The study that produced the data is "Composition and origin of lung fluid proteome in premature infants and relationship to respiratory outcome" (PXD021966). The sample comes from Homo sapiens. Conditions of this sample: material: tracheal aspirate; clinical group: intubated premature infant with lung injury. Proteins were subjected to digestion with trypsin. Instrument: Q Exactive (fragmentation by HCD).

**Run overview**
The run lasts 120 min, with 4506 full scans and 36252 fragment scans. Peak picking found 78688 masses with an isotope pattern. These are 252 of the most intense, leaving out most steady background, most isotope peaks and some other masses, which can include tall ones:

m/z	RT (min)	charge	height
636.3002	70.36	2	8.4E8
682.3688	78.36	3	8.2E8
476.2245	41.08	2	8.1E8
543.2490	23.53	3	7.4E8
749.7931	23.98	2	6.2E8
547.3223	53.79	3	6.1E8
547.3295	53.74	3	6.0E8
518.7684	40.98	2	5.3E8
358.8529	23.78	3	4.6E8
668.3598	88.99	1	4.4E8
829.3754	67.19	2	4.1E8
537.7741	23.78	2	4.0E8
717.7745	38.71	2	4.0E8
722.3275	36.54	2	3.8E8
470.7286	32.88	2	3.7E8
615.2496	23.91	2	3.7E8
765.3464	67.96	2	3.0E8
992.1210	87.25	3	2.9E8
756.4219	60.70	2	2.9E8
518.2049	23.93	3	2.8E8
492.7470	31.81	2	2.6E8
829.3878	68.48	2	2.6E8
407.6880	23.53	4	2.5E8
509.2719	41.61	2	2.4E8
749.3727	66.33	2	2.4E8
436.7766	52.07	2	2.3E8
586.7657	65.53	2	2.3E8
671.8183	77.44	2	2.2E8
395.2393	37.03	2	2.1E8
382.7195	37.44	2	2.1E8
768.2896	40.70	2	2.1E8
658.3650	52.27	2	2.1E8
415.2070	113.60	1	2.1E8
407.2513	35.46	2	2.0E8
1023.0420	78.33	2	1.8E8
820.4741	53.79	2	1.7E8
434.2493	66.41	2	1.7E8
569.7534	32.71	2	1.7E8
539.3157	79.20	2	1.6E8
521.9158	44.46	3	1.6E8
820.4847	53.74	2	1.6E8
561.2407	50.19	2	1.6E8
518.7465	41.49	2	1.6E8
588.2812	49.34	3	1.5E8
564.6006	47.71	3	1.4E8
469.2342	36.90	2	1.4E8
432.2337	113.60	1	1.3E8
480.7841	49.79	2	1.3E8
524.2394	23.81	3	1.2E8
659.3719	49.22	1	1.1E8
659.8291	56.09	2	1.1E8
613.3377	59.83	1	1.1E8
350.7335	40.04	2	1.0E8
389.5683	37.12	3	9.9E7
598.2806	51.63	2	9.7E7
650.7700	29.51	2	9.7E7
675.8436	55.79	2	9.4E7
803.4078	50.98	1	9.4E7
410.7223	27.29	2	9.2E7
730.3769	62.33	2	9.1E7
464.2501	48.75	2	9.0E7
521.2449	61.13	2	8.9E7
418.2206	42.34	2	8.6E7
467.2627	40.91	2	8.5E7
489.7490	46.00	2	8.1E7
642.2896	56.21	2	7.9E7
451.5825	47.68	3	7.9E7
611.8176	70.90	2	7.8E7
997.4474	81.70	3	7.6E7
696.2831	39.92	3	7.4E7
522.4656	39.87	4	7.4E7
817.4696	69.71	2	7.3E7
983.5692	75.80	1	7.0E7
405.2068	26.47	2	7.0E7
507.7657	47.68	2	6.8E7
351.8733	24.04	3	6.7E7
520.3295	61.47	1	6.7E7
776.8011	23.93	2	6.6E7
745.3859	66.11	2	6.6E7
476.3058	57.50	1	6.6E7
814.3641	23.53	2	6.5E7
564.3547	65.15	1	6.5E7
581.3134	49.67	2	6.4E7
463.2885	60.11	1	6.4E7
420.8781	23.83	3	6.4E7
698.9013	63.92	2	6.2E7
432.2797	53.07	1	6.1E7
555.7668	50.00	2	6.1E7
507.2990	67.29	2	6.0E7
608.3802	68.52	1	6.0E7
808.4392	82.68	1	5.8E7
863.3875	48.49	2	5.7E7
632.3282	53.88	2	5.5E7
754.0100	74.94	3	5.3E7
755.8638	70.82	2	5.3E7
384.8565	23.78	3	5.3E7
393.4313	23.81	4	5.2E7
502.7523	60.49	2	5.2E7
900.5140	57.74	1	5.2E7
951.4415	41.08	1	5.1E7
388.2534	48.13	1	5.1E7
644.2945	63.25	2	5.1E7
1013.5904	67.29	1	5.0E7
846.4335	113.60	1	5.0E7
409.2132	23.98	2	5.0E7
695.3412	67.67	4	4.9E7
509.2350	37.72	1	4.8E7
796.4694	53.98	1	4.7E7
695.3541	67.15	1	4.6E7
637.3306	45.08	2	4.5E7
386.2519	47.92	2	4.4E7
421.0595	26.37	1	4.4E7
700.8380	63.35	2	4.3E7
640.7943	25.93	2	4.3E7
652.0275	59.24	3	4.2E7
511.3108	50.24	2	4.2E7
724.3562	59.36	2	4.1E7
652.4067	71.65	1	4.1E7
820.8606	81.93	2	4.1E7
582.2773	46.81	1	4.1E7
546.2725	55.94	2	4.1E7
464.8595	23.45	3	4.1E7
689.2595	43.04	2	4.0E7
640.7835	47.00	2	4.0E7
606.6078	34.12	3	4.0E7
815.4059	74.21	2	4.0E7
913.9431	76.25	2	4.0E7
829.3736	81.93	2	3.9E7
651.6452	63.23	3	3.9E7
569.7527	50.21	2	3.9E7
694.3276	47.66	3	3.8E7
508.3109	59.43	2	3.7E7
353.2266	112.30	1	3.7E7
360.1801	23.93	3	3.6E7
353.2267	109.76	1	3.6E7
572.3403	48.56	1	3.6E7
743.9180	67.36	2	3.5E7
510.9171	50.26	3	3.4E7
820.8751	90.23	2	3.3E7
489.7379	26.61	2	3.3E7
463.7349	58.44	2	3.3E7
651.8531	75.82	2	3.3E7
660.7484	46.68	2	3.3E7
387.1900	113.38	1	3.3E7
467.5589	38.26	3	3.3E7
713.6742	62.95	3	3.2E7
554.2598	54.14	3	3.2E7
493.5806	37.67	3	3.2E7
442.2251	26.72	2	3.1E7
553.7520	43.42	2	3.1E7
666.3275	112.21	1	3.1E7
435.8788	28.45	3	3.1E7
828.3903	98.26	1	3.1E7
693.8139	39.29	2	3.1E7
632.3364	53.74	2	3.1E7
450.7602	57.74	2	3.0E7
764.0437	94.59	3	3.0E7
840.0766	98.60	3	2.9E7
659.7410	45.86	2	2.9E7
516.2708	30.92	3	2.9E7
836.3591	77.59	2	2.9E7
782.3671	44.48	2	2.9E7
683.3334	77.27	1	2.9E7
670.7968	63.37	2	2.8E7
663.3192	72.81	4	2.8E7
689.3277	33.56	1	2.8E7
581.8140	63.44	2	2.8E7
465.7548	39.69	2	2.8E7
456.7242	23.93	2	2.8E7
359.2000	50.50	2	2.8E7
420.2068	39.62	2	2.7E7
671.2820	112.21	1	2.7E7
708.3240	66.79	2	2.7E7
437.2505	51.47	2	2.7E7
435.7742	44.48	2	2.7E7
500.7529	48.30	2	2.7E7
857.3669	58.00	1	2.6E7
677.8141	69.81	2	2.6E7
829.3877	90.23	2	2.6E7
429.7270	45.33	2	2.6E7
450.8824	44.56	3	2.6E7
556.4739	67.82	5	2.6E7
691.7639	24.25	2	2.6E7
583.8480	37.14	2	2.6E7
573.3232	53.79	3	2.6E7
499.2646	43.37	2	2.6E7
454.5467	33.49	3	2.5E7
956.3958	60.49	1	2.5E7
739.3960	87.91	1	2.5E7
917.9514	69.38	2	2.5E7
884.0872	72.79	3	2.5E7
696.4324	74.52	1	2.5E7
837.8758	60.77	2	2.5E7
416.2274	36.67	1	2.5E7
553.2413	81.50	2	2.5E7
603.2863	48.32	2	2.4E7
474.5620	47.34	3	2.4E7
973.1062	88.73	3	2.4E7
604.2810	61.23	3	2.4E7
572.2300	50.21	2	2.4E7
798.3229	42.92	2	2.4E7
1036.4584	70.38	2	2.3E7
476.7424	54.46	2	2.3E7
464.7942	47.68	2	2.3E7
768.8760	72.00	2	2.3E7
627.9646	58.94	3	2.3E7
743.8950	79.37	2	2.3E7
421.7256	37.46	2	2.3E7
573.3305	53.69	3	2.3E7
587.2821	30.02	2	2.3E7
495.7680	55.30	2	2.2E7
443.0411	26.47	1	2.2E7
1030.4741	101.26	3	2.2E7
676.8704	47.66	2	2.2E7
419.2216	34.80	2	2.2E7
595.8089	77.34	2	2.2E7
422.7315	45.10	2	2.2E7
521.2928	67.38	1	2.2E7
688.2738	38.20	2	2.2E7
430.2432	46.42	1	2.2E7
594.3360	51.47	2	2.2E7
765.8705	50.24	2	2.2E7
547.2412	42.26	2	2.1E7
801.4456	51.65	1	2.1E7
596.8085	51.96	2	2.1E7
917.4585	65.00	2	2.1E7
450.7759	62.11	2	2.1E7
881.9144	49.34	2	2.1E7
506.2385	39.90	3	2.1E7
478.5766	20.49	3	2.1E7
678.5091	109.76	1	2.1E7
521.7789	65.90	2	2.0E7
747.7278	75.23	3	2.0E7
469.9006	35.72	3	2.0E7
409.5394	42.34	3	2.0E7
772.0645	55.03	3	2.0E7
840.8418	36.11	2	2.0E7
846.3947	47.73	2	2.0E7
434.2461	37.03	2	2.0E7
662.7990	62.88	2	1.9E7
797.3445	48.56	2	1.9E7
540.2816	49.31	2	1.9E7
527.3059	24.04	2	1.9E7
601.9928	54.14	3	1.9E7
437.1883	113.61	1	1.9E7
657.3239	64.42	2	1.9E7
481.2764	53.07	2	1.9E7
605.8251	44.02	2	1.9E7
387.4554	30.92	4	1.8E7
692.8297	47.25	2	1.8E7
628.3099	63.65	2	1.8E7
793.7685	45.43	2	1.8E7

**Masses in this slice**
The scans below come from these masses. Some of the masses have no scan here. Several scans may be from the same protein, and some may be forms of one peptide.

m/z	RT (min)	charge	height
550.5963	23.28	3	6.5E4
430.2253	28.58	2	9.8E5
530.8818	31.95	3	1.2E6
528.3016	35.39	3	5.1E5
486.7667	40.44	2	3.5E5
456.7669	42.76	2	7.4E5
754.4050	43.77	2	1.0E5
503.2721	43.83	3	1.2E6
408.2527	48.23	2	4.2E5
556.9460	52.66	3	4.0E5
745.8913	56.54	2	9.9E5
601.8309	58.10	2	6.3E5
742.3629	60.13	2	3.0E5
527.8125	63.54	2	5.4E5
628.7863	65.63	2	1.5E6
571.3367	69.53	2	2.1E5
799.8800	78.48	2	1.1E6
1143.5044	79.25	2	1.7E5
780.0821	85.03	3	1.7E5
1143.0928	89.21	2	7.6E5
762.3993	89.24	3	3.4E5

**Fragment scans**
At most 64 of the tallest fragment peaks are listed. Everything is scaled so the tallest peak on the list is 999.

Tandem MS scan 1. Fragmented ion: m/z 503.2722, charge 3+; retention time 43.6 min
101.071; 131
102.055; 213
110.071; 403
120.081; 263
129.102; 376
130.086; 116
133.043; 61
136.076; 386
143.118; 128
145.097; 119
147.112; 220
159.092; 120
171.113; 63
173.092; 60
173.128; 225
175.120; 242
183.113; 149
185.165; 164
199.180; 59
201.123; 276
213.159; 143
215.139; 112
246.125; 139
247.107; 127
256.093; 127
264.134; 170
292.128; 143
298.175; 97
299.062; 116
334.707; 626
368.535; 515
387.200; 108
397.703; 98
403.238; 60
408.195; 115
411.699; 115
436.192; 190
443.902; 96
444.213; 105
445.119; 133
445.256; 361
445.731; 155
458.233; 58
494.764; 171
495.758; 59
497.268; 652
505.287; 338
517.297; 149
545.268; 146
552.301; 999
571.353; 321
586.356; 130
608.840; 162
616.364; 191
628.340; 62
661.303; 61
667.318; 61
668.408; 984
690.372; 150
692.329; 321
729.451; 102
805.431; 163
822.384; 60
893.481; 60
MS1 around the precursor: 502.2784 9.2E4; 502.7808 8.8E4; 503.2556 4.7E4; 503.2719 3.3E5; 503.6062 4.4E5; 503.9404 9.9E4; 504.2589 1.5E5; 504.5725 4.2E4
Best hit: QYLPNSHPPTVVR, 99%
Interpreted peaks: a1 at 101.071, imm H at 110.071, imm Y at 136.076, int(TV-CO) at 173.128, y1 at 175.120, int(TV-H2O) at 183.113, int(TV) at 201.123, a2 at 264.134, b2 at 292.128, int(PTV) at 298.175, y6^2 at 334.707, y10^3 at 368.535, b3-H2O at 387.200, y7^2 at 403.238, b7-H2O^2 at 411.699, int(PNSH) at 436.192, y9-H2O^2 at 494.764, parent-H2O^3 at 497.268, y10^2 at 552.301, y5 at 571.353, y11^2 at 608.840, y6 at 668.408, y12^2 at 690.372, b7-H2O at 822.384

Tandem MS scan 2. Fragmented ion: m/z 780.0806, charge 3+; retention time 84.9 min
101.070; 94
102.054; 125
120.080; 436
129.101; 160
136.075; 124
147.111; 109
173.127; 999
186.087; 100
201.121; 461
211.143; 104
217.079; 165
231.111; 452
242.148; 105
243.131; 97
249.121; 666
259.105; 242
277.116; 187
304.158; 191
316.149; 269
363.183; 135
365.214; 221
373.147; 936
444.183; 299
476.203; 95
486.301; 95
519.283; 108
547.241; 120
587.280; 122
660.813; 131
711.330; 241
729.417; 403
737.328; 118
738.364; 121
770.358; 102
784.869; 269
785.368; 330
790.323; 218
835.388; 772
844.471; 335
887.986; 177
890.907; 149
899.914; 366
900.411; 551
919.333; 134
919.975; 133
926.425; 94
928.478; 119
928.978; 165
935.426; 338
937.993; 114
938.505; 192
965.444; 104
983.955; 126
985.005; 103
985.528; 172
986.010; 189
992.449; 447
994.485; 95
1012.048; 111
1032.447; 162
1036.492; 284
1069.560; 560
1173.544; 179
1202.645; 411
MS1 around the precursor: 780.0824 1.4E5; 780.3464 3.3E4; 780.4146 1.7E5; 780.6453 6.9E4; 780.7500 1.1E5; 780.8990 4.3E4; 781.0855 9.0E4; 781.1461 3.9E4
Best hit: TVDFTSPLFKPATGFPLGSSLR, 90%
Interpreted peaks: imm F at 120.080, a2 at 173.127, b2 at 201.121, b3 at 316.149, y7^2 at 365.214, int(PLFK) at 486.301, y5 at 519.283, y7 at 729.417, y16^2 at 844.471, y17^2 at 887.986, y18^2 at 938.505, y19^2 at 1012.048, y20^2 at 1069.560, y12 at 1202.645

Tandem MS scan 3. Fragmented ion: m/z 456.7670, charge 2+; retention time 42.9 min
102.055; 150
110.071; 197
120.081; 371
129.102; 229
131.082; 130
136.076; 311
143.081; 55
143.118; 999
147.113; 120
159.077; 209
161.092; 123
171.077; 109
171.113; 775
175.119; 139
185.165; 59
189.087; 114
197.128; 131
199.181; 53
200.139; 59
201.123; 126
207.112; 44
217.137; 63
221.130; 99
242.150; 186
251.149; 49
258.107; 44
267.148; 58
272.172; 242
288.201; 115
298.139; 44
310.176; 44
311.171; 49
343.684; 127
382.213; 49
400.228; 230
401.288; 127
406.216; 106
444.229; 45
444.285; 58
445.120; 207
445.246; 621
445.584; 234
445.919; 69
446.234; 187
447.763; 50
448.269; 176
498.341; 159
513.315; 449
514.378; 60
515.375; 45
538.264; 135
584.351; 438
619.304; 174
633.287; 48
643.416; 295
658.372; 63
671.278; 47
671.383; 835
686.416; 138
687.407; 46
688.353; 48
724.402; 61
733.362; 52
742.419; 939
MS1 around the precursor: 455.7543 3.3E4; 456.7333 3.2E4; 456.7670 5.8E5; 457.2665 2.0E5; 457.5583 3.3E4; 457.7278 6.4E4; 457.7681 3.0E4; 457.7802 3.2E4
Best hit: GLASALQPR, 99%
Interpreted peaks: int(AS-CO) at 131.082, a2 at 143.118, int(AS) at 159.077, b2 at 171.113, y1 at 175.119, b3 at 242.150, y2 at 272.172, b4-H2O at 311.171, y3 at 400.228, parent-H2O^2 at 447.763, y4 at 513.315, y5 at 584.351, y6 at 671.383, y7-H2O at 724.402, y7 at 742.419

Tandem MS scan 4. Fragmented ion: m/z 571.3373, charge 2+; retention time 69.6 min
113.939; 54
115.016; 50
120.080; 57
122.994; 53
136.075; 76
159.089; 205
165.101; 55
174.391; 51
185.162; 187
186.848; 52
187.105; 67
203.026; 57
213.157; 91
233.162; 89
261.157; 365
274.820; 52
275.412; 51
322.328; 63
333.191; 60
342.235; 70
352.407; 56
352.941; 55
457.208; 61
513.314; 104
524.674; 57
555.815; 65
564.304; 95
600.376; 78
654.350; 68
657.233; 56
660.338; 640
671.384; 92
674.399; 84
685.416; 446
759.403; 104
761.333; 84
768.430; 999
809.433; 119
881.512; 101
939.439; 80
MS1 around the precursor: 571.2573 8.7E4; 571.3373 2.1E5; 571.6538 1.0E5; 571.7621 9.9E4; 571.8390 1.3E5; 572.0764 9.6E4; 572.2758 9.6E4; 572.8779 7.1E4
Best hit: FLLPSAPALGR, 75%
Interpreted peaks: imm F at 120.080, a2 at 233.162, b2 at 261.157, y5 at 513.314, y7-NH3 at 654.350, y7 at 671.384, y8 at 768.430, y9 at 881.512

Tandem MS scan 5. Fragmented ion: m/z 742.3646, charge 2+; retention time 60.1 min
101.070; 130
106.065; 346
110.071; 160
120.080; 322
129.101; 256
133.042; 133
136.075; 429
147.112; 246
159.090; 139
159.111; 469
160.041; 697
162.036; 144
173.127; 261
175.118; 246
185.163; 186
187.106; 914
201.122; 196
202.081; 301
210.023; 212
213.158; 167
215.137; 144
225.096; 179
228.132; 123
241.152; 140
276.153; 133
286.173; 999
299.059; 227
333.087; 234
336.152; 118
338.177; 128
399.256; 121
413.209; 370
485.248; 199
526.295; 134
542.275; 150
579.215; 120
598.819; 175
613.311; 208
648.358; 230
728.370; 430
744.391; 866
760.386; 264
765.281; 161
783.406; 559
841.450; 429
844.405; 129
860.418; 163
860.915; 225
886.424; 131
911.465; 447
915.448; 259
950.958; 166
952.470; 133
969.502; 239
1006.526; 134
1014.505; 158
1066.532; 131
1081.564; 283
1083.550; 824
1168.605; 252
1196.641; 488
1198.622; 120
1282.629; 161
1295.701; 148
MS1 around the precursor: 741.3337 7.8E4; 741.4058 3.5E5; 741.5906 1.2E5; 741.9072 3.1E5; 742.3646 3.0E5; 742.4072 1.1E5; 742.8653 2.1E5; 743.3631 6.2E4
Best hit: NSNSGLQGLQFYR, 99%
Interpreted peaks: imm Q at 101.070, imm F at 120.080, imm Y at 136.075, y1 at 175.118, b2 at 202.081, y2 at 338.177, y3 at 485.248, y4 at 613.311, y6 at 783.406, y7 at 911.465, y9 at 1081.564, y10 at 1168.605, y11 at 1282.629

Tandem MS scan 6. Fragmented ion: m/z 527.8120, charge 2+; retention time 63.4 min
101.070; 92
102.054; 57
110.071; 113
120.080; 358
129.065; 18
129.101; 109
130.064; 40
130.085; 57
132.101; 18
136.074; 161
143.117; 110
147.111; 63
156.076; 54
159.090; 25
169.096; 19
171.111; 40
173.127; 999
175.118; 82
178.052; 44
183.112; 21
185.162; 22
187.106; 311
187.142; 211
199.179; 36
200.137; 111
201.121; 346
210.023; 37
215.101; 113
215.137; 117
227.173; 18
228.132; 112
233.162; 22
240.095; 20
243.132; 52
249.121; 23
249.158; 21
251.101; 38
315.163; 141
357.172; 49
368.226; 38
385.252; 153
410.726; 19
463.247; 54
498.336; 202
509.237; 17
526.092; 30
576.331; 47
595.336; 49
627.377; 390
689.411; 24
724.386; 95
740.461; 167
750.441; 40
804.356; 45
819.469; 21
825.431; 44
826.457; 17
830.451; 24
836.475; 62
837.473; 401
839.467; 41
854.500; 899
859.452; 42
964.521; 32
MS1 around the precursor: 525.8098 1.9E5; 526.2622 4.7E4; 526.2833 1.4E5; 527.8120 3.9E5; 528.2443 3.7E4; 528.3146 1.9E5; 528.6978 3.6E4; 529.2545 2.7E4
Best hit: TVNLELPLR, 99%
Interpreted peaks: imm E at 102.054, a2 at 173.127, y1 at 175.118, b2-H2O at 183.112, int(NL-CO) at 200.137, b2 at 201.121, int(LE-CO) at 215.137, int(NL) at 228.132, int(LE) at 243.132, b3 at 315.163, int(NLE) at 357.172, y3-NH3 at 368.226, y3 at 385.252, y4 at 498.336, y5 at 627.377, y6 at 740.461, y7-NH3 at 837.473, y7 at 854.500

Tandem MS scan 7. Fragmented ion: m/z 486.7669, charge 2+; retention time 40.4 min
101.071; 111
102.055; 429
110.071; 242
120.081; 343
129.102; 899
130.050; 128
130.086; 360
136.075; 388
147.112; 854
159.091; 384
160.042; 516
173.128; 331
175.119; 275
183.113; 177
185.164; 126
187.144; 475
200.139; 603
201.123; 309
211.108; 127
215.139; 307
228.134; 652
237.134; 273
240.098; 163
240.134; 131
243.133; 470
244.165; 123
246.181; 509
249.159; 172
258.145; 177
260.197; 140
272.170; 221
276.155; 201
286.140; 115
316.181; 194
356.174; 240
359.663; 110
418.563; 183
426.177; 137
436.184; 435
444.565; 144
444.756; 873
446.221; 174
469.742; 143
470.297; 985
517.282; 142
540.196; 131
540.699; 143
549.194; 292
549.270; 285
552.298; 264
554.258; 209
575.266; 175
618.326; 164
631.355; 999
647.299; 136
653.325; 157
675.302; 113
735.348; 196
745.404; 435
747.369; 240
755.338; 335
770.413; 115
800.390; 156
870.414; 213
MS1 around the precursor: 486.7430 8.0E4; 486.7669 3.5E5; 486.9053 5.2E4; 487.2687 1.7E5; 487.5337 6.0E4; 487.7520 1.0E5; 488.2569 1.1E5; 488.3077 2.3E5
Best hit: INNPYVPR, 95%
Interpreted peaks: imm Y at 136.075, y1 at 175.119, a2 at 200.139, b2-NH3 at 211.108, b2 at 228.134, y2 at 272.170, y5^2 at 316.181, y4-NH3 at 517.282, y5 at 631.355, y6 at 745.404

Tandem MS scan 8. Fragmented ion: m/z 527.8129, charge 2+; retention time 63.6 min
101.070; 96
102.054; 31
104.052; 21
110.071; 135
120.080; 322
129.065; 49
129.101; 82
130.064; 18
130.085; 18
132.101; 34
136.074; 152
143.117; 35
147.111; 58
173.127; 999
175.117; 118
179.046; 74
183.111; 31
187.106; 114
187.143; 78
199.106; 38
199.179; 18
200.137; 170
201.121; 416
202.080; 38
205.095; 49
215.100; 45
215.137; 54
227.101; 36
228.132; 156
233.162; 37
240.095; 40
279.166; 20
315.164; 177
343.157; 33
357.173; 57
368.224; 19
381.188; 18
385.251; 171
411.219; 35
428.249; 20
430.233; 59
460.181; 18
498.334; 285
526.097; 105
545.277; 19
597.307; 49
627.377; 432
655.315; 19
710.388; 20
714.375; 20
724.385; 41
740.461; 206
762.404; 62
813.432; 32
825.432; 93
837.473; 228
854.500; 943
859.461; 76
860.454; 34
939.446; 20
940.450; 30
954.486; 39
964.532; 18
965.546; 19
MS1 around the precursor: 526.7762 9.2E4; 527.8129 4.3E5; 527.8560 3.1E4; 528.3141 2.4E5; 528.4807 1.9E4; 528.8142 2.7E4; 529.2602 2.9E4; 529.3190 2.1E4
The same precursor as scan 6 and at about the same time. The peaks in common include that scan's b2, b3, y1, y3, y4, y5, y6 and y7.
Best hit: TVNLELPLR, 99%
Interpreted peaks: imm E at 102.054, a2 at 173.127, y1 at 175.117, b2-H2O at 183.111, int(NL-CO) at 200.137, b2 at 201.121, int(NL) at 228.132, b3 at 315.164, int(NLE) at 357.173, y3-NH3 at 368.224, y3 at 385.251, b4-NH3 at 411.219, b4 at 428.249, y4 at 498.334, y5 at 627.377, y6 at 740.461, y7-NH3 at 837.473, y7 at 854.500

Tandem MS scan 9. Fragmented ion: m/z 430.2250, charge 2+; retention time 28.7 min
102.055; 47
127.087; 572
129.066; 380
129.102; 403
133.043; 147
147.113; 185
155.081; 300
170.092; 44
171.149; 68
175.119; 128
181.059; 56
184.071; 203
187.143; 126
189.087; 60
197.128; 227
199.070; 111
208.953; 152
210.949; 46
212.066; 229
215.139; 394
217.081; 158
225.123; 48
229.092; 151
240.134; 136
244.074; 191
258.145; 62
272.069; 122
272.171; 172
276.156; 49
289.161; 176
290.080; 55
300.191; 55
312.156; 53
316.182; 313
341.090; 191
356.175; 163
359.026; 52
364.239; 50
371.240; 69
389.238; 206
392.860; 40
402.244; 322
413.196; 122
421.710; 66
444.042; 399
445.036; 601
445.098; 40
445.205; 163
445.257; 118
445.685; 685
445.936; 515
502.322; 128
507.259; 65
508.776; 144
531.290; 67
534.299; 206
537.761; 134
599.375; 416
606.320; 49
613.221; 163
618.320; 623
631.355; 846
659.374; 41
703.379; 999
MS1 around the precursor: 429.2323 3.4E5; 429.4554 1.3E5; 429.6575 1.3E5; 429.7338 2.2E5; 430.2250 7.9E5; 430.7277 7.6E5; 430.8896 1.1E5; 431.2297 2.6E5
Relative to scan 7, this peptide measures about 113.08 Da lighter. The peaks in common include scan 7's y1, y2, y5 and y5^2.
Best hit: NNPYVPR, 98%
Interpreted peaks: y1 at 175.119, b2-NH3 at 212.066, b2 at 229.092, y2 at 272.171, y5^2 at 316.182, y3 at 371.240, parent-NH3^2 at 421.710, y4 at 534.299, y5 at 631.355

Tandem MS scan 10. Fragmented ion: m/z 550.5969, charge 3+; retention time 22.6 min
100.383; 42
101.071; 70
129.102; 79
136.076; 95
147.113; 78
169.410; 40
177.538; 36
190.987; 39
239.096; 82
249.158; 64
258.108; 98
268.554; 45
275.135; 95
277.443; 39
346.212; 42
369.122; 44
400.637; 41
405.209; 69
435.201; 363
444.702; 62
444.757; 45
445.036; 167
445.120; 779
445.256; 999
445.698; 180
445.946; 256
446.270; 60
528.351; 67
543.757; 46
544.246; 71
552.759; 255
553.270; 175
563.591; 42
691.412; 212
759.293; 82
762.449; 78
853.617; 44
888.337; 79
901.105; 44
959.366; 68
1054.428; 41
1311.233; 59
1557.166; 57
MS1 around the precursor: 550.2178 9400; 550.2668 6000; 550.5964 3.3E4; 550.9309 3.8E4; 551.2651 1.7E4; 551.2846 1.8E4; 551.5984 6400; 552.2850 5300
Best hit: QRDEDDEAYGKPVK, 90%
Interpreted peaks: a1 at 101.071, y1-H2O at 129.102, imm Y at 136.076, y1 at 147.113, y6^2 at 346.212, y5 at 528.351, y10-NH3^2 at 552.759, y6 at 691.412, b6 at 759.293, y7 at 762.449, b7 at 888.337, b8 at 959.366

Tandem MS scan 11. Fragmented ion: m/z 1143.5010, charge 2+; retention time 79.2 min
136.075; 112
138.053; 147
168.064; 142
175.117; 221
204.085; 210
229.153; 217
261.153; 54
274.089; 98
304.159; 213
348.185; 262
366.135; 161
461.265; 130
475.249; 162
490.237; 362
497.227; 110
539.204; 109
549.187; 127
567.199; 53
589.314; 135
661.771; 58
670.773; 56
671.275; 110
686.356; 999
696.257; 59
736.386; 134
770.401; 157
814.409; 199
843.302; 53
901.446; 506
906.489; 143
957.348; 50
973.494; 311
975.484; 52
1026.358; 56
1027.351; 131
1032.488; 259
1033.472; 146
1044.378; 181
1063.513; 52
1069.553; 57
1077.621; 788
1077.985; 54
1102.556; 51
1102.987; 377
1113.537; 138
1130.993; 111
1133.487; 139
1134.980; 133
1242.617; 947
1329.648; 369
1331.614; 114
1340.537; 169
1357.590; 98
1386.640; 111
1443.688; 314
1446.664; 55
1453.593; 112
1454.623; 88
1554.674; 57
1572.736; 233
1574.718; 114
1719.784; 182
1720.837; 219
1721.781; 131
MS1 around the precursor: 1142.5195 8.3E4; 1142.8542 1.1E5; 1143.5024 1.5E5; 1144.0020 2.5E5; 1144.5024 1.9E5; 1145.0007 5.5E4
Best hit: SSGDGYFENSPLMSQPVWER, 99%
Interpreted peaks: imm Y at 136.075, y1 at 175.117, y2 at 304.159, y3 at 490.237, a6 at 539.204, b6-H2O at 549.187, b6 at 567.199, y5 at 686.356, b7-H2O at 696.257, y6 at 814.409, b8 at 843.302, y7 at 901.446, b9 at 957.348, b10-NH3 at 1027.351, y8 at 1032.488, b10 at 1044.378, parent-NH3^2 at 1134.980, y10 at 1242.617, y11 at 1329.648, y12 at 1443.688, y13 at 1572.736, y14 at 1719.784

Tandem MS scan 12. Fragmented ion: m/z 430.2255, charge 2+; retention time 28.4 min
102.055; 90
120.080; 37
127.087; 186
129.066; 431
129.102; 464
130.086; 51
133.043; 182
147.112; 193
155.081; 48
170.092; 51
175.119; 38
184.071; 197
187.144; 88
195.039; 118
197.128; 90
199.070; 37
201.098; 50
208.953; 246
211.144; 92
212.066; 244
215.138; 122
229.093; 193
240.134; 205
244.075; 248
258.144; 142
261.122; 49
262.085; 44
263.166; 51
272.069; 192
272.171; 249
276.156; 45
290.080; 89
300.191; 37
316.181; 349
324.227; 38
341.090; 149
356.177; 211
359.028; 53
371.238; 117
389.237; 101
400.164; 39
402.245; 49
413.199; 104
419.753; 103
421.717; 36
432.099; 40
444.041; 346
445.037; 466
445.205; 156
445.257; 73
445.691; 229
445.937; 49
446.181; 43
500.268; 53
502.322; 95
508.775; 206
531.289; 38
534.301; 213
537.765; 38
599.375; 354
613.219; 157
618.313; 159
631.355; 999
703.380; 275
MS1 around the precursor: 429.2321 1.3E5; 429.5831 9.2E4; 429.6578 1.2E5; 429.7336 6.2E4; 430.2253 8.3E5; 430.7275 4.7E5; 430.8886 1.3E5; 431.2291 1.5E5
Same precursor as scan 9 and at about the same time. Shared peaks include scan 9's b2, y1, y2, y3, y4, y5 and y5^2.
Best hit: NNPYVPR, 98%
Interpreted peaks: y1 at 175.119, a2 at 201.098, b2-NH3 at 212.066, b2 at 229.093, y2 at 272.171, y5^2 at 316.181, y3 at 371.238, y4 at 534.301, y5 at 631.355

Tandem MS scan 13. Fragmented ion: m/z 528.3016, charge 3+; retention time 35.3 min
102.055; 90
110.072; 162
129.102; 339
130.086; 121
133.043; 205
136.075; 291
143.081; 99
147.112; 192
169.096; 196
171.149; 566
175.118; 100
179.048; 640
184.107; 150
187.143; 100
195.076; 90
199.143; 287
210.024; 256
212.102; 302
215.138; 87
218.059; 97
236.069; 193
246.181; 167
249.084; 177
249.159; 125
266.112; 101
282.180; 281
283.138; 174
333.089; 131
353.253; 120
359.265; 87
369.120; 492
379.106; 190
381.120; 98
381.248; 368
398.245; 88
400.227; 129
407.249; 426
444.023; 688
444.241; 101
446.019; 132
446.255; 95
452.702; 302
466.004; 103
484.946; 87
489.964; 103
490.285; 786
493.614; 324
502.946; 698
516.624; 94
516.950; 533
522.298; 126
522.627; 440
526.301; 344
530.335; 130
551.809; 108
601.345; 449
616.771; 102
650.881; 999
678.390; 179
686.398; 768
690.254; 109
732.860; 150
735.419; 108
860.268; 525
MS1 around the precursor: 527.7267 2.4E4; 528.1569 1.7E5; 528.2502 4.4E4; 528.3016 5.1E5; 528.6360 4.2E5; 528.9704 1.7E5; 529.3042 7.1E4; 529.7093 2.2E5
Best hit: NPAVVRPHAQIPQR, 90%
Interpreted peaks: imm H at 110.072, y1 at 175.118, a2 at 184.107, b2-NH3 at 195.076, b2 at 212.102, b3-NH3 at 266.112, b3 at 283.138, y3 at 400.227, y13^3 at 490.285, parent-H2O^3 at 522.298, parent-NH3^3 at 522.627, y9^2 at 551.809, y10^2 at 601.345, y11^2 at 650.881, y12^2 at 686.398

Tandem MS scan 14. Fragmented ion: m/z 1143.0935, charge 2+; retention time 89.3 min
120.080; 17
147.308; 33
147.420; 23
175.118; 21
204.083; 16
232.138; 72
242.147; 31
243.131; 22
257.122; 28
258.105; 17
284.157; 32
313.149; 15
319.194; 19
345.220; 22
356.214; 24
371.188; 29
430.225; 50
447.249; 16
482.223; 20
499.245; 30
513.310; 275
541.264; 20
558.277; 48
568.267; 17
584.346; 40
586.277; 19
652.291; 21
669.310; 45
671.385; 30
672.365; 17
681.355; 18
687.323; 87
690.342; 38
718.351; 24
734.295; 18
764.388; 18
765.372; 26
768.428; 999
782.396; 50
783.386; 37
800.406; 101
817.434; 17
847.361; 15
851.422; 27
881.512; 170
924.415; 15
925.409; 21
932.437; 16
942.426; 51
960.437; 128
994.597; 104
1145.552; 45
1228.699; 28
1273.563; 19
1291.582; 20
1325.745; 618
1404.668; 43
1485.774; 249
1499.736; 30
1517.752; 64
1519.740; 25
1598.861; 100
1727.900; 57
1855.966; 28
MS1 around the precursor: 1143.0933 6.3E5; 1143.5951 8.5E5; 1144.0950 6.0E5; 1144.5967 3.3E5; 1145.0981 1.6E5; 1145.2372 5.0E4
Best hit: TSLQQELC[Carbamidomethyl]PSFLLPSAPALGR, 99%
Interpreted peaks: imm F at 120.080, y1 at 175.118, y2 at 232.138, int(LQ) at 242.147, int(EL) at 243.131, int(QQ) at 257.122, int(QE) at 258.105, b3-H2O at 284.157, y3 at 345.220, int(QEL) at 371.188, b4 at 430.225, int(LQQE) at 499.245, y5 at 513.310, y6 at 584.346, b6-H2O at 669.310, b6 at 687.323, y8 at 768.428, b7-H2O at 782.396, b7-NH3 at 783.386, b7 at 800.406, y9 at 881.512, a8 at 932.437, b8-H2O at 942.426, b8 at 960.437, y10 at 994.597, y12 at 1228.699, b11 at 1291.582, y13 at 1325.745, b12 at 1404.668, y14 at 1485.774, b13-H2O at 1499.736, b13 at 1517.752, y15 at 1598.861, y16 at 1727.900, y17 at 1855.966

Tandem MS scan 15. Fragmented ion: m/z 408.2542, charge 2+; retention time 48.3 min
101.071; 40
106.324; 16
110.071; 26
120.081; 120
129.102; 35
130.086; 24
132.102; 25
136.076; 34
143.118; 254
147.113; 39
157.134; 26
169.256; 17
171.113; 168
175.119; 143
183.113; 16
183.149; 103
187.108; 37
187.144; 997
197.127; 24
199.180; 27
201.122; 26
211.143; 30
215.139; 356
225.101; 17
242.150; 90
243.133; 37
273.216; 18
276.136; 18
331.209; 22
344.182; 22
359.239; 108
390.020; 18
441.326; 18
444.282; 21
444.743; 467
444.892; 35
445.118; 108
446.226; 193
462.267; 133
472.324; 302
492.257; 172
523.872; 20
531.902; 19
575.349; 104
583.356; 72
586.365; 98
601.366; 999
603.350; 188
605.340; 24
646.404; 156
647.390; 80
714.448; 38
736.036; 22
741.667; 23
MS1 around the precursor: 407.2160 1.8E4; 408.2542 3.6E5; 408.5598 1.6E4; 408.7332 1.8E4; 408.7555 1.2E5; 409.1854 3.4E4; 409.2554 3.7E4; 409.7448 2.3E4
Best hit: TLEILAR, 98%
Interpreted peaks: y1 at 175.119, a2 at 187.144, b2-H2O at 197.127, b2 at 215.139, int(LE) at 243.133, b3 at 344.182, y3 at 359.239, y4 at 472.324, y5-H2O at 583.356, y5 at 601.366, y6 at 714.448

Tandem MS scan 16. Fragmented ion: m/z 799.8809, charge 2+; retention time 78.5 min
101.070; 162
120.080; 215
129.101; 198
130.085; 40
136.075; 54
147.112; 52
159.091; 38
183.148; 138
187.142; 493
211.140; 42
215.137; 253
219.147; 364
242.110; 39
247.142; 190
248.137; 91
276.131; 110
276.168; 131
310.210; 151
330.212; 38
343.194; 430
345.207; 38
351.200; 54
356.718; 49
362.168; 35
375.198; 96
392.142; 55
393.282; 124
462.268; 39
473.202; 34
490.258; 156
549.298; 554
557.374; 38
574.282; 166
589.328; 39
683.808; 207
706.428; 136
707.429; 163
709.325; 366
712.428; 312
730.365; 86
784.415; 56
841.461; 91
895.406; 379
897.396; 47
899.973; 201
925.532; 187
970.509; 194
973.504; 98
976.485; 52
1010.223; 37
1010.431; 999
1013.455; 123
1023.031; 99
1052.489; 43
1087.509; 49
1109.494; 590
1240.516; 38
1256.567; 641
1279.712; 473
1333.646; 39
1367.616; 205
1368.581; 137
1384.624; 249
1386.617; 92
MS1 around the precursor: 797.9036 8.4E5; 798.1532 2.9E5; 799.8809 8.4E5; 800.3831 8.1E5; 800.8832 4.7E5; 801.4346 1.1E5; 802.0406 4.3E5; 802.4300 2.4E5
Best hit: TIQFVDWC[Carbamidomethyl]PTGFK, 99%
Interpreted peaks: imm Q at 101.070, imm F at 120.080, y1-H2O at 129.101, y1-NH3 at 130.085, y1 at 147.112, imm W at 159.091, a2 at 187.142, b2 at 215.137, int(FV-CO) at 219.147, int(FV) at 247.142, int(QF-CO) at 248.137, int(QF) at 276.131, y2-H2O at 276.168, b3 at 343.194, y3 at 351.200, int(FVD) at 362.168, int(QFV) at 375.198, a4 at 462.268, b4 at 490.258, y5 at 549.298, b5 at 589.328, y11-H2O^2 at 683.808, y6 at 709.325, y7 at 895.406, y8 at 1010.431, y9 at 1109.494, y10 at 1256.567, y11 at 1384.624

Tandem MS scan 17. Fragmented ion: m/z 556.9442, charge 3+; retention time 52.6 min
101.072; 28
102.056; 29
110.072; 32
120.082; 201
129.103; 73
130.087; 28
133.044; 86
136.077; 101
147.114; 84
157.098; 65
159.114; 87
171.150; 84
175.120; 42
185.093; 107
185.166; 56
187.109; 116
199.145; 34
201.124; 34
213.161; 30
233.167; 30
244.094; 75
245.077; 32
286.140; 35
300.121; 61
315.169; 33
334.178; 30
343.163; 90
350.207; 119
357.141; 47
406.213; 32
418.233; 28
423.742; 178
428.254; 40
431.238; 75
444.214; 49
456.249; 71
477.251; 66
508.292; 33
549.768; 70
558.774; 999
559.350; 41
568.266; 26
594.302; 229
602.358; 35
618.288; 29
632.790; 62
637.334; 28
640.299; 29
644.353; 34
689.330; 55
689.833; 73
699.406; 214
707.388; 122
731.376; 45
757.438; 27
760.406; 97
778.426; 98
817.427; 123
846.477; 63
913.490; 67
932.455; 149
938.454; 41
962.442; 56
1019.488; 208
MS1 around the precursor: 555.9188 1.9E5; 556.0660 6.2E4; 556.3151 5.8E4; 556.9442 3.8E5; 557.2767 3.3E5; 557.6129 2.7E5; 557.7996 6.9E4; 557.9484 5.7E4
Best hit: NDKPYLC[Carbamidomethyl]ALYQQR, 99%
Interpreted peaks: imm Q at 101.072, imm C(cam) at 133.044, imm Y at 136.077, y1 at 175.120, y3 at 431.238, y4 at 594.302, b5 at 618.288, y5 at 707.388, b6 at 731.376, y6 at 778.426, y7 at 938.454, b8 at 962.442

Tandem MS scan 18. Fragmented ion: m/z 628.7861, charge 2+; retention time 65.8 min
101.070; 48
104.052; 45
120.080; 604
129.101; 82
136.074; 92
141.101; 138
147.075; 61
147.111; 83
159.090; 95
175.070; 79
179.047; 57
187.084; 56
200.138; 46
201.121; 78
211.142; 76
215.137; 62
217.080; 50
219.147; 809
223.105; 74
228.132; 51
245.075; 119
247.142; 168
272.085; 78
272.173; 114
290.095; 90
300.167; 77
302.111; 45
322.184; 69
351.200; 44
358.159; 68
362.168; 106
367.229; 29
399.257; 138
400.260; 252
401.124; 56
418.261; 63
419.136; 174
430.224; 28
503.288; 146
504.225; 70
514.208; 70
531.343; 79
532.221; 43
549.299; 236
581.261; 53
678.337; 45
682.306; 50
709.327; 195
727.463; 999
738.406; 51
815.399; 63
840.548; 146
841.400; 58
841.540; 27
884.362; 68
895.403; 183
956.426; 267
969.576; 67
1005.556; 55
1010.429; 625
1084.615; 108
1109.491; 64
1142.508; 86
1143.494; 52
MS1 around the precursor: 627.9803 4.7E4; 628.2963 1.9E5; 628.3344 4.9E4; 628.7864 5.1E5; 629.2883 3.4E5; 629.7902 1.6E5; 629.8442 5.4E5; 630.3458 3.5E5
Relative to scan 16, the neutral mass is about 342.19 Da lighter. Shared peaks include scan 16's y1, y3, y5, y6, y7, y8 and y9. Moved by the same mass: scan 16's b5 to 247.142 (b2 here).
Best hit: FVDWC[Carbamidomethyl]PTGFK, 99%
Interpreted peaks: imm F at 120.080, y1-H2O at 129.101, y1 at 147.111, imm W at 159.090, a2 at 219.147, b2 at 247.142, y3 at 351.200, b3 at 362.168, y5 at 549.299, y6 at 709.327, y7 at 895.403, y8 at 1010.429, y9 at 1109.491

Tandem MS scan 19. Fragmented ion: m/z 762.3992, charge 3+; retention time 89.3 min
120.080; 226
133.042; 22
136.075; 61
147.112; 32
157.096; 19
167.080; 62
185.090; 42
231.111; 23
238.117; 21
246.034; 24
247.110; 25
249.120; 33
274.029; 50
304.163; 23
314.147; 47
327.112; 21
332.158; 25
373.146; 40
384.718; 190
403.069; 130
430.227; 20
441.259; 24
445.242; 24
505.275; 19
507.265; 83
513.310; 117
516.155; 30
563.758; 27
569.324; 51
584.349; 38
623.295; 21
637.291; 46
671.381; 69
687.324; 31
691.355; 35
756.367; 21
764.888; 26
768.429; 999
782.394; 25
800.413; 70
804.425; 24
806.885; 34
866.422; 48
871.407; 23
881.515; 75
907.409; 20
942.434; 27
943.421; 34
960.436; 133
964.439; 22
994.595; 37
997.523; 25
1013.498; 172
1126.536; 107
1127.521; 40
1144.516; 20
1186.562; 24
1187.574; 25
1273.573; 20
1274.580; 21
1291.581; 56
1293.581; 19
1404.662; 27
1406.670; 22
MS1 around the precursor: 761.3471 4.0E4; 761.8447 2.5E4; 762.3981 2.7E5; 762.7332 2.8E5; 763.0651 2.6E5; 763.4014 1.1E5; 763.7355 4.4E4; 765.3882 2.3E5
Same neutral mass as scan 14, at another charge and at about the same time. Recurring here: that scan's b8, b11, b12, y5, y6, y8, y9 and y10.
Best hit: TSLQQELC[Carbamidomethyl]PSFLLPSAPALGR, 99%
Interpreted peaks: imm F at 120.080, imm C(cam) at 133.042, int(PS-CO) at 157.096, int(PS-H2O) at 167.080, int(PS) at 185.090, int(PSF-H2O) at 314.147, int(PSF) at 332.158, y8^2 at 384.718, b4 at 430.227, y9^2 at 441.259, int(PSFL) at 445.242, y5 at 513.310, y6 at 584.349, y7 at 671.381, b6 at 687.324, y8 at 768.429, b7-H2O at 782.394, b7 at 800.413, y9 at 881.515, b8-H2O at 942.434, b8-NH3 at 943.421, b8 at 960.436, y10 at 994.595, b10 at 1144.516, b11-H2O at 1273.573, b11-H2O isotope at 1274.580, b11 at 1291.581, b12 at 1404.662

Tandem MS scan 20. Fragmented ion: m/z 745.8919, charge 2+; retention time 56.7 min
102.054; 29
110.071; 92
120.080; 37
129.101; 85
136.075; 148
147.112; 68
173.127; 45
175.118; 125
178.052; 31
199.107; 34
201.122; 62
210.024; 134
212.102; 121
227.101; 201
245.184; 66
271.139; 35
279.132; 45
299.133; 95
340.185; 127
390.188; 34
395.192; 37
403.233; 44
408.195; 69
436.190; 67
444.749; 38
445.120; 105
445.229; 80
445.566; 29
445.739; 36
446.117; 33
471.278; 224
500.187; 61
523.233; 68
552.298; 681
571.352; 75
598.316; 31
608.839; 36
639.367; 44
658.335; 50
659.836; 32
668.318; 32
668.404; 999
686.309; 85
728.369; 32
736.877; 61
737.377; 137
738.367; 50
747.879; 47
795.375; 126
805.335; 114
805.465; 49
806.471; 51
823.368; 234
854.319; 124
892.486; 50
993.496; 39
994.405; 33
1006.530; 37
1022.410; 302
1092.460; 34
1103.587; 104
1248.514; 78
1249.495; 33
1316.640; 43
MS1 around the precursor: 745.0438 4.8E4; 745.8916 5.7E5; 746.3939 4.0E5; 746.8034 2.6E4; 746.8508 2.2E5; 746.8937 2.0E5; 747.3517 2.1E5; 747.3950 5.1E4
Against scan 1, the neutral mass is about 17.03 Da lighter. Recurring here: that scan's y1, y5, y6, y7^2, y10^2 and y11^2.
Best hit: [Gln->pyro-Glu]-QYLPNSHPPTVVR, 99%
Interpreted peaks: imm H at 110.071, imm Y at 136.075, int(TV-CO) at 173.127, y1 at 175.118, int(PT) at 199.107, int(TV) at 201.122, int(PN) at 212.102, int(PNS) at 299.133, y7^2 at 403.233, int(PNSH) at 436.190, y10^2 at 552.298, y5 at 571.352, y11^2 at 608.839, y6 at 668.404, b6 at 686.309, parent-H2O^2 at 736.877, parent-NH3^2 at 737.377, a7 at 795.375, y7 at 805.465, b7 at 823.368, y8 at 892.486, y9 at 1006.530, y10 at 1103.587

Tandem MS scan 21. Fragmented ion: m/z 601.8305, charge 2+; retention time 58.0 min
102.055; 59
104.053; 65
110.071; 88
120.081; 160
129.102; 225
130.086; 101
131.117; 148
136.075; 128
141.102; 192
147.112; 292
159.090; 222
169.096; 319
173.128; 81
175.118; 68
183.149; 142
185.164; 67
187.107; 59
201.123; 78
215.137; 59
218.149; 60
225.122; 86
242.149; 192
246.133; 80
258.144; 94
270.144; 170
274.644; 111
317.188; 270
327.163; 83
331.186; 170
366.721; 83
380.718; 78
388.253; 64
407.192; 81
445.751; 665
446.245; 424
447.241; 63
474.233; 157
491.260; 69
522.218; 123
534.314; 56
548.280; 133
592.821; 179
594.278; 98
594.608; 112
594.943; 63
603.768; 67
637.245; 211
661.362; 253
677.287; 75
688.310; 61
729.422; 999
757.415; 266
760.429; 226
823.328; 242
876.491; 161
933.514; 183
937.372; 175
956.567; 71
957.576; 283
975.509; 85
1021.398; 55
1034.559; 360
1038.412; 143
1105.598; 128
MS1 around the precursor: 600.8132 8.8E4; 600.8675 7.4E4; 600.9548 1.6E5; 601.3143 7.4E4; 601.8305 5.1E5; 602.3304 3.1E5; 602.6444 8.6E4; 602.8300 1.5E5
Best hit: PATGFPLGSSLR, 99%
Interpreted peaks: imm F at 120.081, a2 at 141.102, b2 at 169.096, y1 at 175.118, a3 at 242.149, int(LGS) at 258.144, b3 at 270.144, b4 at 327.163, b5 at 474.233, parent-H2O^2 at 592.821, y7 at 729.422, y8 at 876.491, y9 at 933.514, y10 at 1034.559, y11 at 1105.598

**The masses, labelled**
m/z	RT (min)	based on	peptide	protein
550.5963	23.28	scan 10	QRDEDDEAYGKPVK	SLC44A4
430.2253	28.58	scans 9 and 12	NNPYVPR	CSN3
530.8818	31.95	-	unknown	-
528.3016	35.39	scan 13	NPAVVRPHAQIPQR	CSN3
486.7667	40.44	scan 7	INNPYVPR	CSN3
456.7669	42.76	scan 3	GLASALQPR	MUC4
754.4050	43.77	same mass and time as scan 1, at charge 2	QYLPNSHPPTVVR	CSN3
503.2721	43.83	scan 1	QYLPNSHPPTVVR	CSN3
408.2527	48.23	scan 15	TLEILAR	MUC4
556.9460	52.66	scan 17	NDKPYLC[Carbamidomethyl]ALYQQR	MUC4
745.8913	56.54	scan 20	[Gln->pyro-Glu]-QYLPNSHPPTVVR	CSN3
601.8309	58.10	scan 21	PATGFPLGSSLR	MUC4
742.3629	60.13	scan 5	NSNSGLQGLQFYR	MUC4
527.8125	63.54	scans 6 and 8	TVNLELPLR	MUC4
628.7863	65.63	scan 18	FVDWC[Carbamidomethyl]PTGFK	TUBA1A (or a close relative)
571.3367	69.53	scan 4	FLLPSAPALGR (uncertain)	SLC44A4, if the peptide is right
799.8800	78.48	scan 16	TIQFVDWC[Carbamidomethyl]PTGFK	TUBA1A (or a close relative)
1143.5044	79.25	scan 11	SSGDGYFENSPLMSQPVWER	MUC4
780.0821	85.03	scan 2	TVDFTSPLFKPATGFPLGSSLR	MUC4
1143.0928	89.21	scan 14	TSLQQELC[Carbamidomethyl]PSFLLPSAPALGR	SLC44A4
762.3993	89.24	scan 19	TSLQQELC[Carbamidomethyl]PSFLLPSAPALGR	SLC44A4

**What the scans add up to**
- Scans 1, 7, 9, 12, 13 and 20: 4 peptides of Kappa-casein (CSN3, P07498). These scans cover residues 71-78 and 83-109 of its 182 residues.
- Scans 2, 3, 5, 6, 8, 11, 15, 17 and 21: 8 peptides of Mucin-4 (MUC4, Q99102). These scans cover residues 4334-4355, 4509-4528, 4536-4548, 4655-4667, 5011-5017, 5022-5030 and 5166-5174 of its 5412 residues.
- Scans 10, 14 and 19: 2 peptides of Choline transporter-like protein 4 (SLC44A4, Q53GD3). These scans cover residues 5-18 and 160-180 of its 710 residues. Scan 4 may belong here too.
- Scans 16 and 18: 2 peptides of Tubulin alpha-1A chain (TUBA1A, Q71U36). These scans cover residues 340-352 of its 451 residues. Each could also come from a close relative.